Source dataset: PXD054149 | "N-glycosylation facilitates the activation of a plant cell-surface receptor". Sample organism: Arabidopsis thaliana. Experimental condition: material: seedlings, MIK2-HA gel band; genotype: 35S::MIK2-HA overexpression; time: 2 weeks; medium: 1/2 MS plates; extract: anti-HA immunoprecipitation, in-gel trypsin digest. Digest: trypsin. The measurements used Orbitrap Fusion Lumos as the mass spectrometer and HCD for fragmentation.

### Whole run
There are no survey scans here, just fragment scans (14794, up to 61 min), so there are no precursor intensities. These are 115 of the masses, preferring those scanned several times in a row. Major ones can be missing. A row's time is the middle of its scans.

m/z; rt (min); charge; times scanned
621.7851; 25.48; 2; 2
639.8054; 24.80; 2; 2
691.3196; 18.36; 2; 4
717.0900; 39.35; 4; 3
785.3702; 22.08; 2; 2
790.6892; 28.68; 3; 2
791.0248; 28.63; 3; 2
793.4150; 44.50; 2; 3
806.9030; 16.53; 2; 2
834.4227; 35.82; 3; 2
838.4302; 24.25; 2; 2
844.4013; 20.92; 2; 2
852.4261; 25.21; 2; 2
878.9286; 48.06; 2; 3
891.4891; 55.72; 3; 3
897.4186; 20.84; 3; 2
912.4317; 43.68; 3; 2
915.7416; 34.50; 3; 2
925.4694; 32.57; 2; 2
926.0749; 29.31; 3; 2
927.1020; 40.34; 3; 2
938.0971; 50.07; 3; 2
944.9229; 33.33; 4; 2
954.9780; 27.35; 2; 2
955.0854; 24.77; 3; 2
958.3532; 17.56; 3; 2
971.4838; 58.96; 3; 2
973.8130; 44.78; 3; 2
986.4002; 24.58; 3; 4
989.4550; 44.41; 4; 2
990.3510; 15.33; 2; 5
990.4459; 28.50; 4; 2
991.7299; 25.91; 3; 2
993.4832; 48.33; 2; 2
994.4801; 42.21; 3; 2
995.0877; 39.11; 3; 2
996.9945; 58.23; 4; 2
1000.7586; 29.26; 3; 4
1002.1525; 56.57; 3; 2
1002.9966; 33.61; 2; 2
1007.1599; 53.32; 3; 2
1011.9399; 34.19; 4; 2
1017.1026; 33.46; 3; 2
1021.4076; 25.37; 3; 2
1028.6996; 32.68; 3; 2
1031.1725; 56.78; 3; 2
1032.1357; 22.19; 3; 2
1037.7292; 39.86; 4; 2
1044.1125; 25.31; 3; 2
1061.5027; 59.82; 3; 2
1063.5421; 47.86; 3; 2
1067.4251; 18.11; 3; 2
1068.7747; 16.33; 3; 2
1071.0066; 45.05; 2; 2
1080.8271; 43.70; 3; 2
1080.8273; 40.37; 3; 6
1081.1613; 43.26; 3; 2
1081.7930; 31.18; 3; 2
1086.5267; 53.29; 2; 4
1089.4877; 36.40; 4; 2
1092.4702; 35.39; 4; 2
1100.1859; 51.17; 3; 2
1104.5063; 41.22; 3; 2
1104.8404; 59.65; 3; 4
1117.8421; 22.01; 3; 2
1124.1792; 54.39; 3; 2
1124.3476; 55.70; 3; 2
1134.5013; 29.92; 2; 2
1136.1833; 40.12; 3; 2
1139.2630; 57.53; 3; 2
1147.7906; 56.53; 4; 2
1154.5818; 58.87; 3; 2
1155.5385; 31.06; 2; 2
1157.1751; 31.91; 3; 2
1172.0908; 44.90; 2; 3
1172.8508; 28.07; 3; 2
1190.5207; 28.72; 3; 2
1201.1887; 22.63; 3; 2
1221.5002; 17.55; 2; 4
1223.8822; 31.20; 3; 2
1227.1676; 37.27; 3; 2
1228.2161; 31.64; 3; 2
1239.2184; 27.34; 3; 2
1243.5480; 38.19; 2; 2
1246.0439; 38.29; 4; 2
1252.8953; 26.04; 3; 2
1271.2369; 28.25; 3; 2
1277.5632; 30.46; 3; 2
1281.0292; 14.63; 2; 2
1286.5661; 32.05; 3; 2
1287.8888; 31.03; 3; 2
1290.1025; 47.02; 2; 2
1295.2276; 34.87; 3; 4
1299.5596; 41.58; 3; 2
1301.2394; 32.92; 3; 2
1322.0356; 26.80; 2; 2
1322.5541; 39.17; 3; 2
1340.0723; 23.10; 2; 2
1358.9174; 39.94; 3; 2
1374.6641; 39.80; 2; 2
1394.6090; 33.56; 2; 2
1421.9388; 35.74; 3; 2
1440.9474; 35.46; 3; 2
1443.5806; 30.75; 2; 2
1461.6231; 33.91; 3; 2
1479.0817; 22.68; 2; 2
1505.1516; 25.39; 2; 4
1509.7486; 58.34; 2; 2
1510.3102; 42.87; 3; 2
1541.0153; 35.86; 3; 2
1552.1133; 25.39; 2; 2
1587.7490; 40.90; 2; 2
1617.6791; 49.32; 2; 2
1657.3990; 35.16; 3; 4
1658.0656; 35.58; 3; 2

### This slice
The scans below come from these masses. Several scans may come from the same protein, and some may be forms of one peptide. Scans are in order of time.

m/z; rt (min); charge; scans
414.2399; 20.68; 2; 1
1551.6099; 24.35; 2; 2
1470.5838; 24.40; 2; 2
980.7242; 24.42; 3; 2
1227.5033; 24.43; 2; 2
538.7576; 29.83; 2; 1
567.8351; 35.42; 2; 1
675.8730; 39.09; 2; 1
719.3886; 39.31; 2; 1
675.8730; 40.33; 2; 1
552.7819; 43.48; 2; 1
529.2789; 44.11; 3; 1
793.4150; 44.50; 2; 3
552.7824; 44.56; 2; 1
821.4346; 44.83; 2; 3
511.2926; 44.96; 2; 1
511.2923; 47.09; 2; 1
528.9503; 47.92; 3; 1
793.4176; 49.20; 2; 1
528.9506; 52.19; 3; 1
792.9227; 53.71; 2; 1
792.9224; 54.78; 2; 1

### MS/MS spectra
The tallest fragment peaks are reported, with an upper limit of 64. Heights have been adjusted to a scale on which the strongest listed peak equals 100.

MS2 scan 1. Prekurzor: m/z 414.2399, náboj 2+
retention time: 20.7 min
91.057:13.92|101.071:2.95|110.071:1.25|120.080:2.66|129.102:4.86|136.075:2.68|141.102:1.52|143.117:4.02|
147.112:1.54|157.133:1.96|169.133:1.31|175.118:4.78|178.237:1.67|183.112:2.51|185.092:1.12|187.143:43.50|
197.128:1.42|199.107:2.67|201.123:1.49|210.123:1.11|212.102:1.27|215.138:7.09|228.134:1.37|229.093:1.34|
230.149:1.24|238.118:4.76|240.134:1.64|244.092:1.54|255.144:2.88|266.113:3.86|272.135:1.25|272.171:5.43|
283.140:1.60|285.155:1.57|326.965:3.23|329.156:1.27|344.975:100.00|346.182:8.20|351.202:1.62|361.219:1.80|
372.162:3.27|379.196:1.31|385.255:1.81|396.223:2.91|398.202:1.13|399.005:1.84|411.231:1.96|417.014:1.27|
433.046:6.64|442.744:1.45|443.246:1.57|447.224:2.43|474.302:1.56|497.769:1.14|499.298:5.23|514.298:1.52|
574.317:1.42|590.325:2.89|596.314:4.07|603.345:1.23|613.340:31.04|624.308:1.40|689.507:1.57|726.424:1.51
Peptide call: TLNNLPR
Estimated probability: 99%
Protein: MDIS1-interacting receptor like kinase 2 (MIK2, Q8VZG8)
Marked peaks:
ion	m/z
a2	187.143
y5	613.340
b2	215.138
y2	272.171
y4	499.298
y1	175.118
y5-NH3	596.314
y2-NH3	255.144
y3	385.255
y6	726.424
b2-H2O	197.128

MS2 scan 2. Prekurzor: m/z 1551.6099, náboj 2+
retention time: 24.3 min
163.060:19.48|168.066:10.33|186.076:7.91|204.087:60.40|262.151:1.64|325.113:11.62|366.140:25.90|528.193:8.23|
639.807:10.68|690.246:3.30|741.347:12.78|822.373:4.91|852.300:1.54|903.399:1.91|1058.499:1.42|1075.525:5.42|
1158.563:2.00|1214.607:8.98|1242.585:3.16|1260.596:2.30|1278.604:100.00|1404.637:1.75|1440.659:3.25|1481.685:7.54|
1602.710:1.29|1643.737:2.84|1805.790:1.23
Peptide call: not identified

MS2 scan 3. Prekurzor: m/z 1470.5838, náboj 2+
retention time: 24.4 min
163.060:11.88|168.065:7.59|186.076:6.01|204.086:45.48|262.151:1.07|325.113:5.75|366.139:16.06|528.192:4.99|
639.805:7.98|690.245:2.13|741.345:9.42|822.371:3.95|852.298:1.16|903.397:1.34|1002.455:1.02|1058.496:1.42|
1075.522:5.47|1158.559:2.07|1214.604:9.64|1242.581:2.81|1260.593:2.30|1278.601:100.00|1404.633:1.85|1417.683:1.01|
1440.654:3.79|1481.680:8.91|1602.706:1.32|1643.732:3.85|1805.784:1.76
Peptide call: none found

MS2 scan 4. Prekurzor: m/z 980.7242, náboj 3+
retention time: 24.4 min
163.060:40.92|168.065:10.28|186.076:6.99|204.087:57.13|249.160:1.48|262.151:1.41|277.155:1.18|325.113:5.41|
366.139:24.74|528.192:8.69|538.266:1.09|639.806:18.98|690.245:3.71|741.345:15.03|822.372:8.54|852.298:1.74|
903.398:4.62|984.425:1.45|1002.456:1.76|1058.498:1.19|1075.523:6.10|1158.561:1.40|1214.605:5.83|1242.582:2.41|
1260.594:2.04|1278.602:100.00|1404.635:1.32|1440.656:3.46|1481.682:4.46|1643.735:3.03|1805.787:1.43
Peptide call: LYYM(ox)N(HexNAc2Hex9)LSR
Estimated probability: 90%
Protein: MDIS1-interacting receptor like kinase 2 (MIK2, Q8VZG8)
Marked peaks:
ion	m/z
Y1	1278.602
oxonium HexNAc	204.087
oxonium HexHexNAc	366.139
Y1(2+)	639.806
Y2(2+)	741.345
oxonium HexNAc-2H2O	168.065
oxonium Hex2HexNAc	528.192
Y3(2+)	822.372
oxonium HexNAc-H2O	186.076
Y0	1075.523
Y4(2+)	903.398
Y2	1481.682
Y3	1643.735
a2	249.160
Y5(2+)	984.425
Y4	1805.787
y2	262.151
b2	277.155
Y0(2+)	538.266

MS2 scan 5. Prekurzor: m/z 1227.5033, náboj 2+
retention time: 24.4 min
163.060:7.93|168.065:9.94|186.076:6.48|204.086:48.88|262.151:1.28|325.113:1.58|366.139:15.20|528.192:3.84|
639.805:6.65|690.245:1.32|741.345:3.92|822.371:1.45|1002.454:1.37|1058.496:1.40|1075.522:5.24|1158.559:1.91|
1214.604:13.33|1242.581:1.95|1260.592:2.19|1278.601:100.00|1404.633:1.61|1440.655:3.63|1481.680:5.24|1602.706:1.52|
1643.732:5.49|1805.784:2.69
Peptide call: unassigned

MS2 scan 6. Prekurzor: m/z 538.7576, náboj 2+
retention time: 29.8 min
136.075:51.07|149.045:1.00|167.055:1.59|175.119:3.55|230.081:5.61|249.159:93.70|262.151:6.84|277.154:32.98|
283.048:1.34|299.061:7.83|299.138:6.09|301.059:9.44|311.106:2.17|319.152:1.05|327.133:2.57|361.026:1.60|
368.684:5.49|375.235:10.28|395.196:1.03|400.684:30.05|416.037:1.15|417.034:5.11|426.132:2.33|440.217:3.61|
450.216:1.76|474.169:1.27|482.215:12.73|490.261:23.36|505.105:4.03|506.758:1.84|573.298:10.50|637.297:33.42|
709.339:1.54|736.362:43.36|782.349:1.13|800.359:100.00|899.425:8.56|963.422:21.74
Peptide call: LYYM(ox)N(deam)LSR
Estimated probability: 99%
Protein: MDIS1-interacting receptor like kinase 2 (MIK2, Q8VZG8)
Marked peaks:
ion	m/z
y6	800.359
a2	249.159
imm Y	136.075
y6-CH4SO	736.362
y5	637.297
b2	277.154
y6(2+)	400.684
y4	490.261
y7	963.422
y7(2+)	482.215
y5-CH4SO	573.298
y3	375.235
y7-CH4SO	899.425
y2	262.151
internal YY-CO	299.138
y6-CH4SO(2+)	368.684
b3	440.217
y1	175.119
internal YY	327.133
internal YM(ox)N(deam)	426.132
internal YM(ox)	311.106
prec-CH4SO(2+)	506.758
y7-CH4SO(2+)	450.216
internal YYM(ox)	474.169
y6-H2O	782.349
y5(2+)	319.152

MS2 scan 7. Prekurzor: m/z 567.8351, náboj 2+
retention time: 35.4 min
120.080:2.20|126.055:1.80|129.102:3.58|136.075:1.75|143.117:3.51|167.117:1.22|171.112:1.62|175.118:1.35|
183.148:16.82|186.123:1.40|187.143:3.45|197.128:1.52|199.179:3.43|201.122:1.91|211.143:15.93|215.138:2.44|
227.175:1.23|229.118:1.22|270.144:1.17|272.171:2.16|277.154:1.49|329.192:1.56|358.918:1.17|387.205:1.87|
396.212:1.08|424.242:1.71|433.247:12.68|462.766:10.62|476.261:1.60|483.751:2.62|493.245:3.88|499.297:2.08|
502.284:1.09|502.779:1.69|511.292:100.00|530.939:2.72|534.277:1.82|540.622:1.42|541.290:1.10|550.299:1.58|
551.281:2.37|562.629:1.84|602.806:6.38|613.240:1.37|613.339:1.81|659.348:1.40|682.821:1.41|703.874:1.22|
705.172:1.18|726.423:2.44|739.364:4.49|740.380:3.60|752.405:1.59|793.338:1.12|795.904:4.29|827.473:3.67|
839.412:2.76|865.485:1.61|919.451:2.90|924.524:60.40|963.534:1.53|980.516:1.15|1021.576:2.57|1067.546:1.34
Against scan 1, the neutral mass is about 307.19 Da heavier. Recurring here: scan 1's y1, y2, y4, y5 and y6.
Peptide call: IPPTLNNLPR
Estimated probability: 99%
Protein: MDIS1-interacting receptor like kinase 2 (MIK2, Q8VZG8)
Marked peaks:
ion	m/z
y9(2+)	511.292
y8	924.524
a2	183.148
b2	211.143
y8(2+)	462.766
y7	827.473
internal TL-CO	187.143
y9	1021.576
internal TL	215.138
y6	726.423
y2	272.171
y4	499.297
y5	613.339
y9-NH3(2+)	502.779
internal TL-H2O	197.128
y1	175.118
y9-H2O(2+)	502.284

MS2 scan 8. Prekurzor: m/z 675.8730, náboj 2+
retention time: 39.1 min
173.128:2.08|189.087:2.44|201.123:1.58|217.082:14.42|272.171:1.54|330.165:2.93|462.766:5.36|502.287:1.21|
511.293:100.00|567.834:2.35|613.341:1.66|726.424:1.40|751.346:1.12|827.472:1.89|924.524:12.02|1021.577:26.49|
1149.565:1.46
Against scan 7, this peptide measures about 216.08 Da heavier. Shared peaks include that scan's y2, y5, y6, y7, y8, y8(2+), y9 and y9(2+).
Peptide call: SEIPPTLNNLPR
Estimated probability: 99%
Protein: MDIS1-interacting receptor like kinase 2 (MIK2, Q8VZG8)
Marked peaks:
ion	m/z
y9(2+)	511.293
y9	1021.577
b2	217.082
y8	924.524
y8(2+)	462.766
b3	330.165
a2	189.087
y10(2+)	567.834
y7	827.472
y5	613.341
y2	272.171
y6	726.424
y9-H2O(2+)	502.287

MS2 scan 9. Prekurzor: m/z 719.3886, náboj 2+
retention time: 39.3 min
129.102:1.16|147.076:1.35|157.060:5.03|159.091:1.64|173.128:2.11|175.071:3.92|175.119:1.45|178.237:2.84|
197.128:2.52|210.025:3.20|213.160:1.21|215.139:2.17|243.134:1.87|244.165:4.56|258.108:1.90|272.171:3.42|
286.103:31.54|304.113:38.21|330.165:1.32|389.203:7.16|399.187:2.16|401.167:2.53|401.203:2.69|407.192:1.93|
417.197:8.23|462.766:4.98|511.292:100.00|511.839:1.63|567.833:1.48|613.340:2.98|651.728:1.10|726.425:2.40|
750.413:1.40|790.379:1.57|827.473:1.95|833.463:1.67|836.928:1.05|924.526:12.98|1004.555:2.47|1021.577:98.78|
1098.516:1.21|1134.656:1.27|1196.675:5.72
Relative to scan 8, this peptide measures about 87.03 Da heavier. Shared peaks include scan 8's y5, y6, y7, y8, y8(2+), y9, y9(2+) and y10(2+). Shifted by that mass: scan 8's b2 to 304.113 (b3 here), b3 to 417.197 (b4 here).
Peptide call: SSEIPPTLNNLPR
Estimated probability: 99%
Protein: MDIS1-interacting receptor like kinase 2 (MIK2, Q8VZG8)
Marked peaks:
ion	m/z
y9(2+)	511.292
y9	1021.577
b3	304.113
b3-H2O	286.103
y8	924.526
b4	417.197
a4	389.203
b2-H2O	157.060
y8(2+)	462.766
b2	175.071
y2	272.171
y5	613.340
internal TL-H2O	197.128
y9-NH3	1004.555
y6	726.425
internal TL	215.139
b4-H2O	399.187
y7	827.473
internal EI	243.134
y10(2+)	567.833
y1	175.119
a2	147.076
internal SEI	330.165
y10	1134.656

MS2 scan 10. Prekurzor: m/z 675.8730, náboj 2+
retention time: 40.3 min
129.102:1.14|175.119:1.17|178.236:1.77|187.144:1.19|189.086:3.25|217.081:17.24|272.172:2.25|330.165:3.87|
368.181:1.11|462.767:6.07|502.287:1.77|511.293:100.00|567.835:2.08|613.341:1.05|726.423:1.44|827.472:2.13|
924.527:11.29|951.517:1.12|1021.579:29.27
The same precursor as scan 8. Recurring here: scan 8's y5, y6, y7, y8, y8(2+), y9, y9(2+) and y10(2+).
Peptide call: SEIPPTLNNLPR
Estimated probability: 99%
Protein: MDIS1-interacting receptor like kinase 2 (MIK2, Q8VZG8)
Marked peaks:
ion	m/z
y9(2+)	511.293
y9	1021.579
b2	217.081
y8	924.527
y8(2+)	462.767
b3	330.165
a2	189.086
y2	272.172
y7	827.472
y10(2+)	567.835
y9-H2O(2+)	502.287
y6	726.423
y1	175.119
y5	613.341

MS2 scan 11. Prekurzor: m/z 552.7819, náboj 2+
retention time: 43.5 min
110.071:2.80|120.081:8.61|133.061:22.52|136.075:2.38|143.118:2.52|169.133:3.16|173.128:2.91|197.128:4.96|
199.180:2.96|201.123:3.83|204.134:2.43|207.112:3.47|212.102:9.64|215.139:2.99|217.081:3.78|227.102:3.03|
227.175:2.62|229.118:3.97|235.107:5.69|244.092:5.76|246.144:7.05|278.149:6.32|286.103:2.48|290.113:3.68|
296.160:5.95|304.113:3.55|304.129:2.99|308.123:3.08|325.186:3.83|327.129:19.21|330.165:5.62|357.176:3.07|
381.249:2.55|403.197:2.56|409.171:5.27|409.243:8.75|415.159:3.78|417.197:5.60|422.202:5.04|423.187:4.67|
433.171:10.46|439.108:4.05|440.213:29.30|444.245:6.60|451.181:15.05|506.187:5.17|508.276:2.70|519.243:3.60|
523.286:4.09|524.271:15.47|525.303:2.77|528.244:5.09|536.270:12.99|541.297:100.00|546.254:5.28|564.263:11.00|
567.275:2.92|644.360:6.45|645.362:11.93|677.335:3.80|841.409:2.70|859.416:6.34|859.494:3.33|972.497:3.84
Peptide call: FSSEIPPTLN
Estimated probability: 99%
Protein: MDIS1-interacting receptor like kinase 2 (MIK2, Q8VZG8)
Marked peaks:
ion	m/z
y5	541.297
y1	133.061
y5-NH3	524.271
b4	451.181
a5	536.270
b5	564.263
b4-H2O	433.171
internal IPPT	409.243
imm F	120.081
y2	246.144
y4	444.245
b8	859.416
internal PPT-H2O	278.149
internal PPT	296.160
b2	235.107
y3-NH3	330.165
internal SSEI	417.197
b5-H2O	546.254
internal TL-H2O	197.128
a4	423.187
y5-H2O	523.286
y2-NH3	229.118
b9	972.497
internal SE	217.081
internal SSE	304.113
a2	207.112
internal TL	215.139
b3-H2O	304.129
b8-H2O	841.409
internal SSE-H2O	286.103

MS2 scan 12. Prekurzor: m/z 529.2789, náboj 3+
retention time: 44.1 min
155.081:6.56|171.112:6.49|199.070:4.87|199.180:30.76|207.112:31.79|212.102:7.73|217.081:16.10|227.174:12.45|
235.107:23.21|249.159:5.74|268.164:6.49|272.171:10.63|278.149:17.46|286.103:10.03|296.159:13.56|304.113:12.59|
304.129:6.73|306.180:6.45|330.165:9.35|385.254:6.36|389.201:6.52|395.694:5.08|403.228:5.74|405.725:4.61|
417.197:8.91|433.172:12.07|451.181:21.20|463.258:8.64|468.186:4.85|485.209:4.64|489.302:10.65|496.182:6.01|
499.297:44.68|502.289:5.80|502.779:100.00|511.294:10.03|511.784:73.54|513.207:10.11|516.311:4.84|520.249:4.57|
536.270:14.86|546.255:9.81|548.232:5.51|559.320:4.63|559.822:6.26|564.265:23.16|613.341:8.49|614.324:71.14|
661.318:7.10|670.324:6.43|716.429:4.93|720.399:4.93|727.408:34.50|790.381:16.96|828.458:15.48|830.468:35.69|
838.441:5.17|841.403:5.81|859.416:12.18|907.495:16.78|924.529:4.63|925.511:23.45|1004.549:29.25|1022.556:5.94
Against scan 11, this peptide measures about 481.27 Da heavier. The peaks in common include that scan's b2, b4, b5 and b8. Shifted by that mass: that scan's y1 to 614.324 (y5 here), y2 to 727.408 (y6 here), y4 to 925.511 (y8 here), y5 to 1022.556 (y9 here).
Peptide call: FSSEIPPTLN(deam)NLPR
Estimated probability: 98%
Protein: MDIS1-interacting receptor like kinase 2 (MIK2, Q8VZG8)
Marked peaks:
ion	m/z
y9-H2O(2+)	502.779
y9(2+)	511.784
y5	614.324
y4	499.297
y6	727.408
a2	207.112
y9-H2O	1004.549
y8	925.511
b2	235.107
b5	564.265
b4	451.181
internal PPT-H2O	278.149
y8-H2O	907.495
internal SE	217.081
y7	828.458
a5	536.270
internal PPT	296.159
internal SSE	304.113
b8	859.416
b4-H2O	433.172
y2	272.171
internal SSE-H2O	286.103
b5-H2O	546.255
internal SEI	330.165
internal SSEI	417.197
y8(2+)	463.258
b6	661.318
b3-H2O	304.129
y3	385.254
y10-H2O(2+)+i	559.822
y9	1022.556
b8-H2O	841.403
internal SE-H2O	199.070
y10-H2O(2+)	559.320
y7-H2O(2+)	405.725

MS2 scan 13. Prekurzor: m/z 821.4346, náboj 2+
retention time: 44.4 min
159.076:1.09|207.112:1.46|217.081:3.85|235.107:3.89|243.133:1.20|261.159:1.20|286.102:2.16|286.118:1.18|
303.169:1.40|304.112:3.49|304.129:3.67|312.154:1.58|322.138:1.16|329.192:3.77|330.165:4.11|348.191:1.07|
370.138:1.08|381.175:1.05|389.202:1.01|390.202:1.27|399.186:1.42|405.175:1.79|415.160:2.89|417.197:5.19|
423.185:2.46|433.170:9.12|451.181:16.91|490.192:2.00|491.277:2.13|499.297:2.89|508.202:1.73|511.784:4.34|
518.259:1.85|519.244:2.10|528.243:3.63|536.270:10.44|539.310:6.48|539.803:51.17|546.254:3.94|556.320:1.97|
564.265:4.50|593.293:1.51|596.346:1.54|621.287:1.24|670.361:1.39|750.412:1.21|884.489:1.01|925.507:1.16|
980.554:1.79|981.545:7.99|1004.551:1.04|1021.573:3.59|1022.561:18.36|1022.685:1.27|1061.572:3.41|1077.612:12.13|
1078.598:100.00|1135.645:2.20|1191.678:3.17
Peptide call: unknown

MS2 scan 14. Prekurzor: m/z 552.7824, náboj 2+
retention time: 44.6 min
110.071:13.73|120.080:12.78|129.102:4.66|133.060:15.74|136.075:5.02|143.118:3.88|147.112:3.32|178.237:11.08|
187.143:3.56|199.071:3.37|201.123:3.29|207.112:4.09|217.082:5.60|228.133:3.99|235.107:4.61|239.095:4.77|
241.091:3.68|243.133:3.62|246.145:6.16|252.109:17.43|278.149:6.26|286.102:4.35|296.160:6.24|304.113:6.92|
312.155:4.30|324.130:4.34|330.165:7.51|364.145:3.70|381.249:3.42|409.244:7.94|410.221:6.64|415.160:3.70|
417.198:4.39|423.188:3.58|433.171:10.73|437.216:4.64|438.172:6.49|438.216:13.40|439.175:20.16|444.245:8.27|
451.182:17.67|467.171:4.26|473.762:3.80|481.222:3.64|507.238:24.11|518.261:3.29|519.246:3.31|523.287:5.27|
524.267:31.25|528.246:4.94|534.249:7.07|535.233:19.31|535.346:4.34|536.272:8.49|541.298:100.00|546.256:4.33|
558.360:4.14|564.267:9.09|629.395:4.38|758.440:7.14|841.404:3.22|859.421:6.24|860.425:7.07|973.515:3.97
Same precursor as scan 11. The peaks in common include scan 11's b2, b4, b5, b8, y1, y2, y4 and y5.
Peptide call: FSSEIPPTLN
Estimated probability: 99%
Protein: MDIS1-interacting receptor like kinase 2 (MIK2, Q8VZG8)
Marked peaks:
ion	m/z
y5	541.298
y5-NH3	524.267
b4	451.182
y1	133.060
imm F	120.080
b4-H2O	433.171
b5	564.267
a5	536.272
y4	444.245
internal IPPT	409.244
y3-NH3	330.165
internal SSE	304.113
internal PPT-H2O	278.149
internal PPT	296.160
b8	859.421
y2	246.145
internal SE	217.082
y5-H2O	523.287
b2	235.107
internal SSEI	417.198
internal SSE-H2O	286.102
b5-H2O	546.256
a2	207.112
y2-H2O	228.133
internal EI	243.133
a4	423.188
internal SE-H2O	199.071
b8-H2O	841.404

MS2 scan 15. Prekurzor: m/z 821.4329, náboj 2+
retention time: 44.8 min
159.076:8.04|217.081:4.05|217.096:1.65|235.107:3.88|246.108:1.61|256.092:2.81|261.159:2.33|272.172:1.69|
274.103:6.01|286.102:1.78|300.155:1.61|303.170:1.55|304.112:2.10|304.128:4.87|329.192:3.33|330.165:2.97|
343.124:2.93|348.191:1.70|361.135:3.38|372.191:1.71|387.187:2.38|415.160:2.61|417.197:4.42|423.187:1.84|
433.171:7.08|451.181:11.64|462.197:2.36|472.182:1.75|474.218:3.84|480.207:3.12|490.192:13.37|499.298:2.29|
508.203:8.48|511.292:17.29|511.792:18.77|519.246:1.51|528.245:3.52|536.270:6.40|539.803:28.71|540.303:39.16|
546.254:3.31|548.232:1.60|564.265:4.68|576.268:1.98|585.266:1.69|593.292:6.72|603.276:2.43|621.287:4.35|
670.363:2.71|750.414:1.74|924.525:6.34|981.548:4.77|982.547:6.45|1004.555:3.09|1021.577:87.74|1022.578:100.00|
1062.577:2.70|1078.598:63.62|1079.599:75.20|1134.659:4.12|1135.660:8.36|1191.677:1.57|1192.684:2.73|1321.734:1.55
Peptide call: FSSE(cam)IPPTLNNLPR
Estimated probability: 40%
Protein: MDIS1-interacting receptor like kinase 2 (MIK2, Q8VZG8), if the peptide is right
Marked peaks:
ion	m/z
y9+i	1022.578
y9	1021.577
y9(2+)+i	511.792
y9(2+)	511.292
b4-H2O	490.192
b4	508.203
a5	593.292
y8	924.525
b3-H2O	304.128
b5	621.287
y10	1134.659
b2	235.107
internal SSE(cam)I	474.218
internal SSE(cam)	361.135
a4	480.207
y9-NH3	1004.555
internal SSE(cam)-H2O	343.124
b5-H2O	603.276
internal SE(cam)I	387.187
y4	499.298
y2	272.172
b2-H2O	217.096

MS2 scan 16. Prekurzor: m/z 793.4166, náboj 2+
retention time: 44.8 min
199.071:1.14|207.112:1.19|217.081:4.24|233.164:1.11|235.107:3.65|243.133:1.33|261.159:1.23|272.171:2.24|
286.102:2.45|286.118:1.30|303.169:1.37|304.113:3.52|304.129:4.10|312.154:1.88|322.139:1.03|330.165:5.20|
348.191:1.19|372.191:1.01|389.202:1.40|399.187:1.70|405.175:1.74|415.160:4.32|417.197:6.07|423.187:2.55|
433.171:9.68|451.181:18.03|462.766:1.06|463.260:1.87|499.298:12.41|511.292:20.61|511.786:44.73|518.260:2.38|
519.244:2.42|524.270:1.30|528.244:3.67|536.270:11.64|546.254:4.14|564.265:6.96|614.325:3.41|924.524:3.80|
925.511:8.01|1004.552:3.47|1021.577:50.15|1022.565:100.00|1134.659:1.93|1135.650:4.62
Same neutral mass as scan 12, at another charge. The peaks in common include that scan's b5, y2, y4, y5, y8, y8(2+), y9 and y9(2+).
Peptide call: FSSEIPPTLN(deam)NLPR
Estimated probability: 98%
Protein: MDIS1-interacting receptor like kinase 2 (MIK2, Q8VZG8)
Marked peaks:
ion	m/z
y9	1022.565
y9(2+)	511.786
b4	451.181
y4	499.298
a5	536.270
b4-H2O	433.171
y8	925.511
b5	564.265
internal SSEI	417.197
internal SEI	330.165
y10	1135.650
internal SE	217.081
b5-H2O	546.254
b3-H2O	304.129
b2	235.107
internal SSE	304.113
y9-H2O	1004.552
y5	614.325
a4	423.187
internal SSE-H2O	286.102
y2	272.171
internal SEI-H2O	312.154
y8(2+)	463.260
internal EI	243.133
internal PPTLN(deam)	524.270
a2	207.112
internal SE-H2O	199.071
b3	322.139

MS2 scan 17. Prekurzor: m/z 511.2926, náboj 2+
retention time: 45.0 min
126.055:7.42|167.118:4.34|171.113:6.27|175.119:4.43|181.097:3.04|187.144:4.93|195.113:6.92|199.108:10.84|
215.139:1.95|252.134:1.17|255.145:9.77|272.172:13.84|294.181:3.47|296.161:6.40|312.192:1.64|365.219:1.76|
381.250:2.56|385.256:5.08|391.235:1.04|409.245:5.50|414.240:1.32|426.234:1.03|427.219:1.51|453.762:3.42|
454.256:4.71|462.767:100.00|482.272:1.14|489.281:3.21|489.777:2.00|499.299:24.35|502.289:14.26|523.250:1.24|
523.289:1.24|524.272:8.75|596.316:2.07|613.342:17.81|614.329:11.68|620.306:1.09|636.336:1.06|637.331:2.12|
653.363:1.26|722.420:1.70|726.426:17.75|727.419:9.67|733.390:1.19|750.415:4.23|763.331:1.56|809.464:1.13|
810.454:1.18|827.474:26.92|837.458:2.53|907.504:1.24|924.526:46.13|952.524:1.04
Compared with scan 7, this peptide measures about 113.09 Da lighter. Shared peaks include scan 7's y1, y2, y4, y5, y6, y7, y8 and y8(2+).
Peptide call: PPTLNNLPR
Estimated probability: 99%
Protein: MDIS1-interacting receptor like kinase 2 (MIK2, Q8VZG8)
Marked peaks:
ion	m/z
y8(2+)	462.767
y8	924.526
y7	827.474
y4	499.299
y5	613.342
y6	726.426
prec-H2O(2+)	502.289
y2	272.172
internal PT	199.108
y2-NH3	255.145
b2	195.113
b3	296.161
internal PT-CO	171.113
b4	409.245
y3	385.256
internal TL-CO	187.144
y8-NH3(2+)	454.256
y1	175.119
a2	167.118
b7	750.415
internal PTL-H2O	294.181
y8-H2O(2+)	453.762
internal PT-H2O	181.097
a4	381.250
b6	637.331
y5-NH3	596.316
internal TL	215.139
a7	722.420
internal PTL	312.192
y7(2+)	414.240
internal PTLNNL	653.363
y8-NH3	907.504
b5	523.289
b7-NH3	733.390
y7-NH3	810.454
y4-NH3	482.272
y7-H2O	809.464
b6-NH3	620.306
b4-H2O	391.235
internal PTLN	426.234

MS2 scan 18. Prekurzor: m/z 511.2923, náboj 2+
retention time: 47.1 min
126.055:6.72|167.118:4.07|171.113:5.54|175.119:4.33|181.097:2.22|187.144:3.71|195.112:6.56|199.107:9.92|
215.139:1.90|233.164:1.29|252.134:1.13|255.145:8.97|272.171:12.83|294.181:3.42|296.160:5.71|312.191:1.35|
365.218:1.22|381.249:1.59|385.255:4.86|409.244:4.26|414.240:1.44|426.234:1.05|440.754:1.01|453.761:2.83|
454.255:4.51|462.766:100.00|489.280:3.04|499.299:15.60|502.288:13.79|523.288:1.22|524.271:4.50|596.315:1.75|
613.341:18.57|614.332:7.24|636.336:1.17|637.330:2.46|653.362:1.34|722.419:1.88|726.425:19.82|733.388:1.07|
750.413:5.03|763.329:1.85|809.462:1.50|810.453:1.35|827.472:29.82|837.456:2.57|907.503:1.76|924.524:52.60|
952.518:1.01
Same precursor as scan 17, but 2 min later. The peaks in common include that scan's y3, y4, y5, y6, y7, y7(2+), y8 and y8(2+).
Peptide call: PPTLNNLPR
Estimated probability: 99%
Protein: MDIS1-interacting receptor like kinase 2 (MIK2, Q8VZG8)
Marked peaks:
ion	m/z
y8(2+)	462.766
y8	924.524
y7	827.472
y6	726.425
y5	613.341
y4	499.299
prec-H2O(2+)	502.288
y2	272.171
internal PT	199.107
y2-NH3	255.145
b2	195.112
b3	296.160
internal PT-CO	171.113
b7	750.413
y3	385.255
y8-NH3(2+)	454.255
y1	175.119
b4	409.244
a2	167.118
internal TL-CO	187.144
internal PTL-H2O	294.181
y8-H2O(2+)	453.761
b6	637.330
internal PT-H2O	181.097
internal TL	215.139
a7	722.419
y8-NH3	907.503
y5-NH3	596.315
a4	381.249
y7-H2O	809.462
y7(2+)	414.240
internal PTL	312.191
y7-NH3	810.453
internal PTLNNL	653.362
b5	523.288
b7-NH3	733.388
internal PTLN	426.234

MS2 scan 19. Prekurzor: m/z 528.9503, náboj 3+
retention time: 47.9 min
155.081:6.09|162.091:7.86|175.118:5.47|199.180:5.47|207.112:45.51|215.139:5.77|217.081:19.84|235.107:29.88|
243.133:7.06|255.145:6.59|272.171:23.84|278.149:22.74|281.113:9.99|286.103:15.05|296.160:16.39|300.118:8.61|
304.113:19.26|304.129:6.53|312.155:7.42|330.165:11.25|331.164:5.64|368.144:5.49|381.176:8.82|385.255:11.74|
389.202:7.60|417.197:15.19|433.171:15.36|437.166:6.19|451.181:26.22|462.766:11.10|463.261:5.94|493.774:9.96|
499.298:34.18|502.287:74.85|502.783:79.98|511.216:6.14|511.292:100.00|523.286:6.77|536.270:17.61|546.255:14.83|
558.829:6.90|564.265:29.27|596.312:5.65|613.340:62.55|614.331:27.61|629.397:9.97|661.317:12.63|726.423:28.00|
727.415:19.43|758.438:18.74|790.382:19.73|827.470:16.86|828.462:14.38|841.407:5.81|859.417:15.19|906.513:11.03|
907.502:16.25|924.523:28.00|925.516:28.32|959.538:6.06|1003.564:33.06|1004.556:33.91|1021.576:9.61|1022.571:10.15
Compared with scan 12, this peptide measures about 0.99 Da lighter. Shared peaks include that scan's b2, b4, b5, b6, b8, y2, y3 and y4. Moved by the same mass, divided by the ion's charge: that scan's y5 to 613.340, y6 to 726.423, y7 to 827.470, y8 to 924.523, y8(2+) to 462.766.
Peptide call: FSSEIPPTLNNLPR
Estimated probability: 99%
Protein: MDIS1-interacting receptor like kinase 2 (MIK2, Q8VZG8)
Marked peaks:
ion	m/z
y9(2+)	511.292
y9-NH3(2+)	502.783
y9-H2O(2+)	502.287
y5	613.340
a2	207.112
y4	499.298
y9-NH3	1004.556
y9-H2O	1003.564
b2	235.107
b5	564.265
y6	726.423
y8	924.523
b4	451.181
y2	272.171
internal PPT-H2O	278.149
internal SE	217.081
internal SSE	304.113
a5	536.270
y7	827.470
internal PPT	296.160
y8-NH3	907.502
b4-H2O	433.171
internal SSEI	417.197
b8	859.417
internal SSE-H2O	286.103
b5-H2O	546.255
b6	661.317
y3	385.255
internal SEI	330.165
y8(2+)	462.766
y8-H2O	906.513
y9+i	1022.571
y9	1021.576
internal SEI-H2O	312.155
internal EI	243.133
y10-H2O(2+)	558.829
internal PPTLN	523.286
y2-NH3	255.145
b3-H2O	304.129
b8-H2O	841.407
internal TL	215.139
y5-NH3	596.312
y1	175.118

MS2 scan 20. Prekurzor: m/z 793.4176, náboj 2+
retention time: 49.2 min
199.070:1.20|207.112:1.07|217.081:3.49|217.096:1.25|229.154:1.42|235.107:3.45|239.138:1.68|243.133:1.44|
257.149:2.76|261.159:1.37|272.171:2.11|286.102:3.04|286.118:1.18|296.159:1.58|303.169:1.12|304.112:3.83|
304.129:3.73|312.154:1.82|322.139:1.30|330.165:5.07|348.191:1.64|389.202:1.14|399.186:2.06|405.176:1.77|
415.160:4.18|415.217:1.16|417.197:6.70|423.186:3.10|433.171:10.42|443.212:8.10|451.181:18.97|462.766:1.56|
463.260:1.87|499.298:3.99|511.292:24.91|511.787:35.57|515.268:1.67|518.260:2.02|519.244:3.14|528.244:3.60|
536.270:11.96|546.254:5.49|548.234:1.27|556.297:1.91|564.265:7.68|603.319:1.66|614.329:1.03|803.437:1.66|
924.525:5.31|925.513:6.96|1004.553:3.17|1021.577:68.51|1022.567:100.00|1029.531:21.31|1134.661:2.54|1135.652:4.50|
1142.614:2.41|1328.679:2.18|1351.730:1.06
The same precursor as scan 16, but 4 min later. The peaks in common include scan 16's y2, y4, y5, y8, y8(2+), y9, y9(2+) and y10.
Peptide call: FSSEIPPTLN(deam)NLPR
Estimated probability: 90%
Next best: FSSEIPPTLNN(deam)LPR, probability 5%
The fragments leave the site open.
Protein: MDIS1-interacting receptor like kinase 2 (MIK2, Q8VZG8)
Marked peaks (best match):
ion	m/z
y9	1022.567
y9(2+)	511.787
b4	451.181
a5	536.270
b4-H2O	433.171
b5	564.265
y8	925.513
internal SSEI	417.197
b5-H2O	546.254
internal SEI	330.165
y10	1135.652
y4	499.298
internal SSE	304.112
b3-H2O	304.129
internal SE	217.081
b2	235.107
y9-H2O	1004.553
a4	423.186
internal SSE-H2O	286.102
y2	272.171
y8(2+)	463.260
internal SEI-H2O	312.154
internal PPT	296.159
internal EI	243.133
b3	322.139
b2-H2O	217.096
internal SE-H2O	199.070
a2	207.112
y12	1351.730
y5	614.329

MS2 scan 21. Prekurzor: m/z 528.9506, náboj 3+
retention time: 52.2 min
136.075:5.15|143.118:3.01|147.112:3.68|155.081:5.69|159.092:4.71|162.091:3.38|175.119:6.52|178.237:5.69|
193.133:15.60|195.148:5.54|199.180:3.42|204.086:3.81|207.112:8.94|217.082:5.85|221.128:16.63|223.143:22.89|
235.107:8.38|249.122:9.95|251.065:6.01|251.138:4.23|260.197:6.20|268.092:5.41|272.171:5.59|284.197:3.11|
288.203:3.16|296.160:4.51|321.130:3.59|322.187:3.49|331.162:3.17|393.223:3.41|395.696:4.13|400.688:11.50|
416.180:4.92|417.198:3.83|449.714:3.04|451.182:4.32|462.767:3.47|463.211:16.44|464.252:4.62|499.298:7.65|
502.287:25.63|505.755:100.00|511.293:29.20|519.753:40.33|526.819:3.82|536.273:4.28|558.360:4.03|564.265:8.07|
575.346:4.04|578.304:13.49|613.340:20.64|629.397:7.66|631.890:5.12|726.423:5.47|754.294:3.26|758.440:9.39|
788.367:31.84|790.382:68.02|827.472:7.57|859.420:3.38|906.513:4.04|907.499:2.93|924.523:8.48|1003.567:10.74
The same precursor as scan 19, but 4 min later. Recurring here: that scan's y2, y4, y5, y6, y7, y8, y8(2+) and y9(2+).
Peptide call: FSSEIPPTLNNLPR
Estimated probability: 99%
Protein: MDIS1-interacting receptor like kinase 2 (MIK2, Q8VZG8)
Marked peaks:
ion	m/z
y9(2+)	511.293
y9-H2O(2+)	502.287
y5	613.340
y3(2+)	193.133
y9-H2O	1003.567
a2	207.112
y8	924.523
b2	235.107
b5	564.265
y4	499.298
y7	827.472
y1	175.119
y2	272.171
y6	726.423
internal PPT	296.160
b4	451.182
a5	536.273
y8-H2O	906.513
internal SSEI	417.198
y8(2+)	462.767
b8	859.420
y8-NH3	907.499

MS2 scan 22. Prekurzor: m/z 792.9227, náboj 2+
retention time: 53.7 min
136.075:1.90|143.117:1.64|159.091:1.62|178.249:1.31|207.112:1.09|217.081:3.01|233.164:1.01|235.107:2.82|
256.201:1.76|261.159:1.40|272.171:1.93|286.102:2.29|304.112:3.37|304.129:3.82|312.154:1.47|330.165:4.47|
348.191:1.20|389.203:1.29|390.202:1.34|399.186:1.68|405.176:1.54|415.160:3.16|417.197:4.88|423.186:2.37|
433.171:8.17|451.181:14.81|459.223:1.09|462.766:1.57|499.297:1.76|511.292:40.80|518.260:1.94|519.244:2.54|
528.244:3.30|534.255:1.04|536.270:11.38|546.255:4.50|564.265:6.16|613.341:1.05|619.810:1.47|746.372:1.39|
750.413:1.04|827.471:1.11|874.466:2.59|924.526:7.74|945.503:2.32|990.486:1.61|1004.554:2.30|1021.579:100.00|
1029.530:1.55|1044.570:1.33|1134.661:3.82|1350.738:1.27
The same neutral mass as scan 21, at another charge, but 2 min later. Shared peaks include scan 21's b5, y2, y4, y5, y7, y8, y8(2+) and y9(2+).
Peptide call: FSSEIPPTLNNLPR
Estimated probability: 99%
Protein: MDIS1-interacting receptor like kinase 2 (MIK2, Q8VZG8)
Marked peaks:
ion	m/z
y9	1021.579
y9(2+)	511.292
b4	451.181
a5	536.270
b4-H2O	433.171
y8	924.526
b5	564.265
internal SSEI	417.197
b5-H2O	546.255
internal SEI	330.165
y10	1134.661
b3-H2O	304.129
internal SSE	304.112
internal SE	217.081
b2	235.107
a4	423.186
y9-NH3	1004.554
internal SSE-H2O	286.102
y2	272.171
y4	499.297
y8(2+)	462.766
internal SEI-H2O	312.154
y12	1350.738
y7	827.471
a2	207.112
y5	613.341

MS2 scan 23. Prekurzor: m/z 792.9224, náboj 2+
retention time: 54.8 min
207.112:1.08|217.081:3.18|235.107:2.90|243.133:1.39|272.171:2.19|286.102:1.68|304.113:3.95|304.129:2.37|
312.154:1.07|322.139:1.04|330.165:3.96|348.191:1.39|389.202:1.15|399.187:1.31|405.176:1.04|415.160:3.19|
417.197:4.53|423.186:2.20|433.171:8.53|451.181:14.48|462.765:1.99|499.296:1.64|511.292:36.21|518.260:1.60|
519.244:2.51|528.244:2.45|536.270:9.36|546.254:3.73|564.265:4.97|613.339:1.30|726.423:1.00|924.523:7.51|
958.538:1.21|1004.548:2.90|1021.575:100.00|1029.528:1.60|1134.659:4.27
Same neutral mass as scan 21, in a different charge state, but 3 min later. Shared peaks include scan 21's b5, y2, y4, y5, y6, y8, y8(2+) and y9(2+).
Peptide call: FSSEIPPTLNNLPR
Estimated probability: 99%
Protein: MDIS1-interacting receptor like kinase 2 (MIK2, Q8VZG8)
Marked peaks:
ion	m/z
y9	1021.575
y9(2+)	511.292
b4	451.181
a5	536.270
b4-H2O	433.171
y8	924.523
b5	564.265
internal SSEI	417.197
y10	1134.659
internal SEI	330.165
internal SSE	304.113
b5-H2O	546.254
internal SE	217.081
y9-NH3	1004.548
b2	235.107
b3-H2O	304.129
a4	423.186
y2	272.171
y8(2+)	462.765
internal SSE-H2O	286.102
y4	499.296
internal EI	243.133
y5	613.339
a2	207.112
internal SEI-H2O	312.154
b3	322.139
y6	726.423

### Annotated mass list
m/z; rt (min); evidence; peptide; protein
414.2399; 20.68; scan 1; TLNNLPR; MIK2
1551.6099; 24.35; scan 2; no label; -
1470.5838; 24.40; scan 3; no label; -
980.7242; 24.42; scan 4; LYYM(ox)N(HexNAc2Hex9)LSR; MIK2
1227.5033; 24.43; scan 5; no label; -
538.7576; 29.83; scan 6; LYYM(ox)N(deam)LSR; MIK2
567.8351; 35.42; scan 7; IPPTLNNLPR; MIK2
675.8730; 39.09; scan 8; SEIPPTLNNLPR; MIK2
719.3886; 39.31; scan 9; SSEIPPTLNNLPR; MIK2
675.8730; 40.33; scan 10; SEIPPTLNNLPR; MIK2
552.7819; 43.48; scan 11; FSSEIPPTLN; MIK2
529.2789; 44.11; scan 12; FSSEIPPTLN(deam)NLPR; MIK2
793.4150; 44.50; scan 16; FSSEIPPTLN(deam)NLPR; MIK2
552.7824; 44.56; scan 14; FSSEIPPTLN; MIK2
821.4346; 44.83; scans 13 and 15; FSSE(cam)IPPTLNNLPR (only a guess); MIK2, if the peptide is right
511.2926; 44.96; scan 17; PPTLNNLPR; MIK2
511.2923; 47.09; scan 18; PPTLNNLPR; MIK2
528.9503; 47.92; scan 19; FSSEIPPTLNNLPR; MIK2
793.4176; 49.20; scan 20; FSSEIPPTLN(deam)NLPR (site uncertain); MIK2
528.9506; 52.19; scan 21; FSSEIPPTLNNLPR; MIK2
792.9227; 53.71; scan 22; FSSEIPPTLNNLPR; MIK2
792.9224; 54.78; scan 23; FSSEIPPTLNNLPR; MIK2

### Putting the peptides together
- Scans 1, 4, 6, 7, 8, 9, 10, 11, 12, 14, 16, 17, 18, 19, 20, 21, 22 and 23: 8 peptides of MDIS1-interacting receptor like kinase 2 (MIK2, Q8VZG8). These scans cover residues 562-583 of its 1045 residues. Scan 15 may belong here too.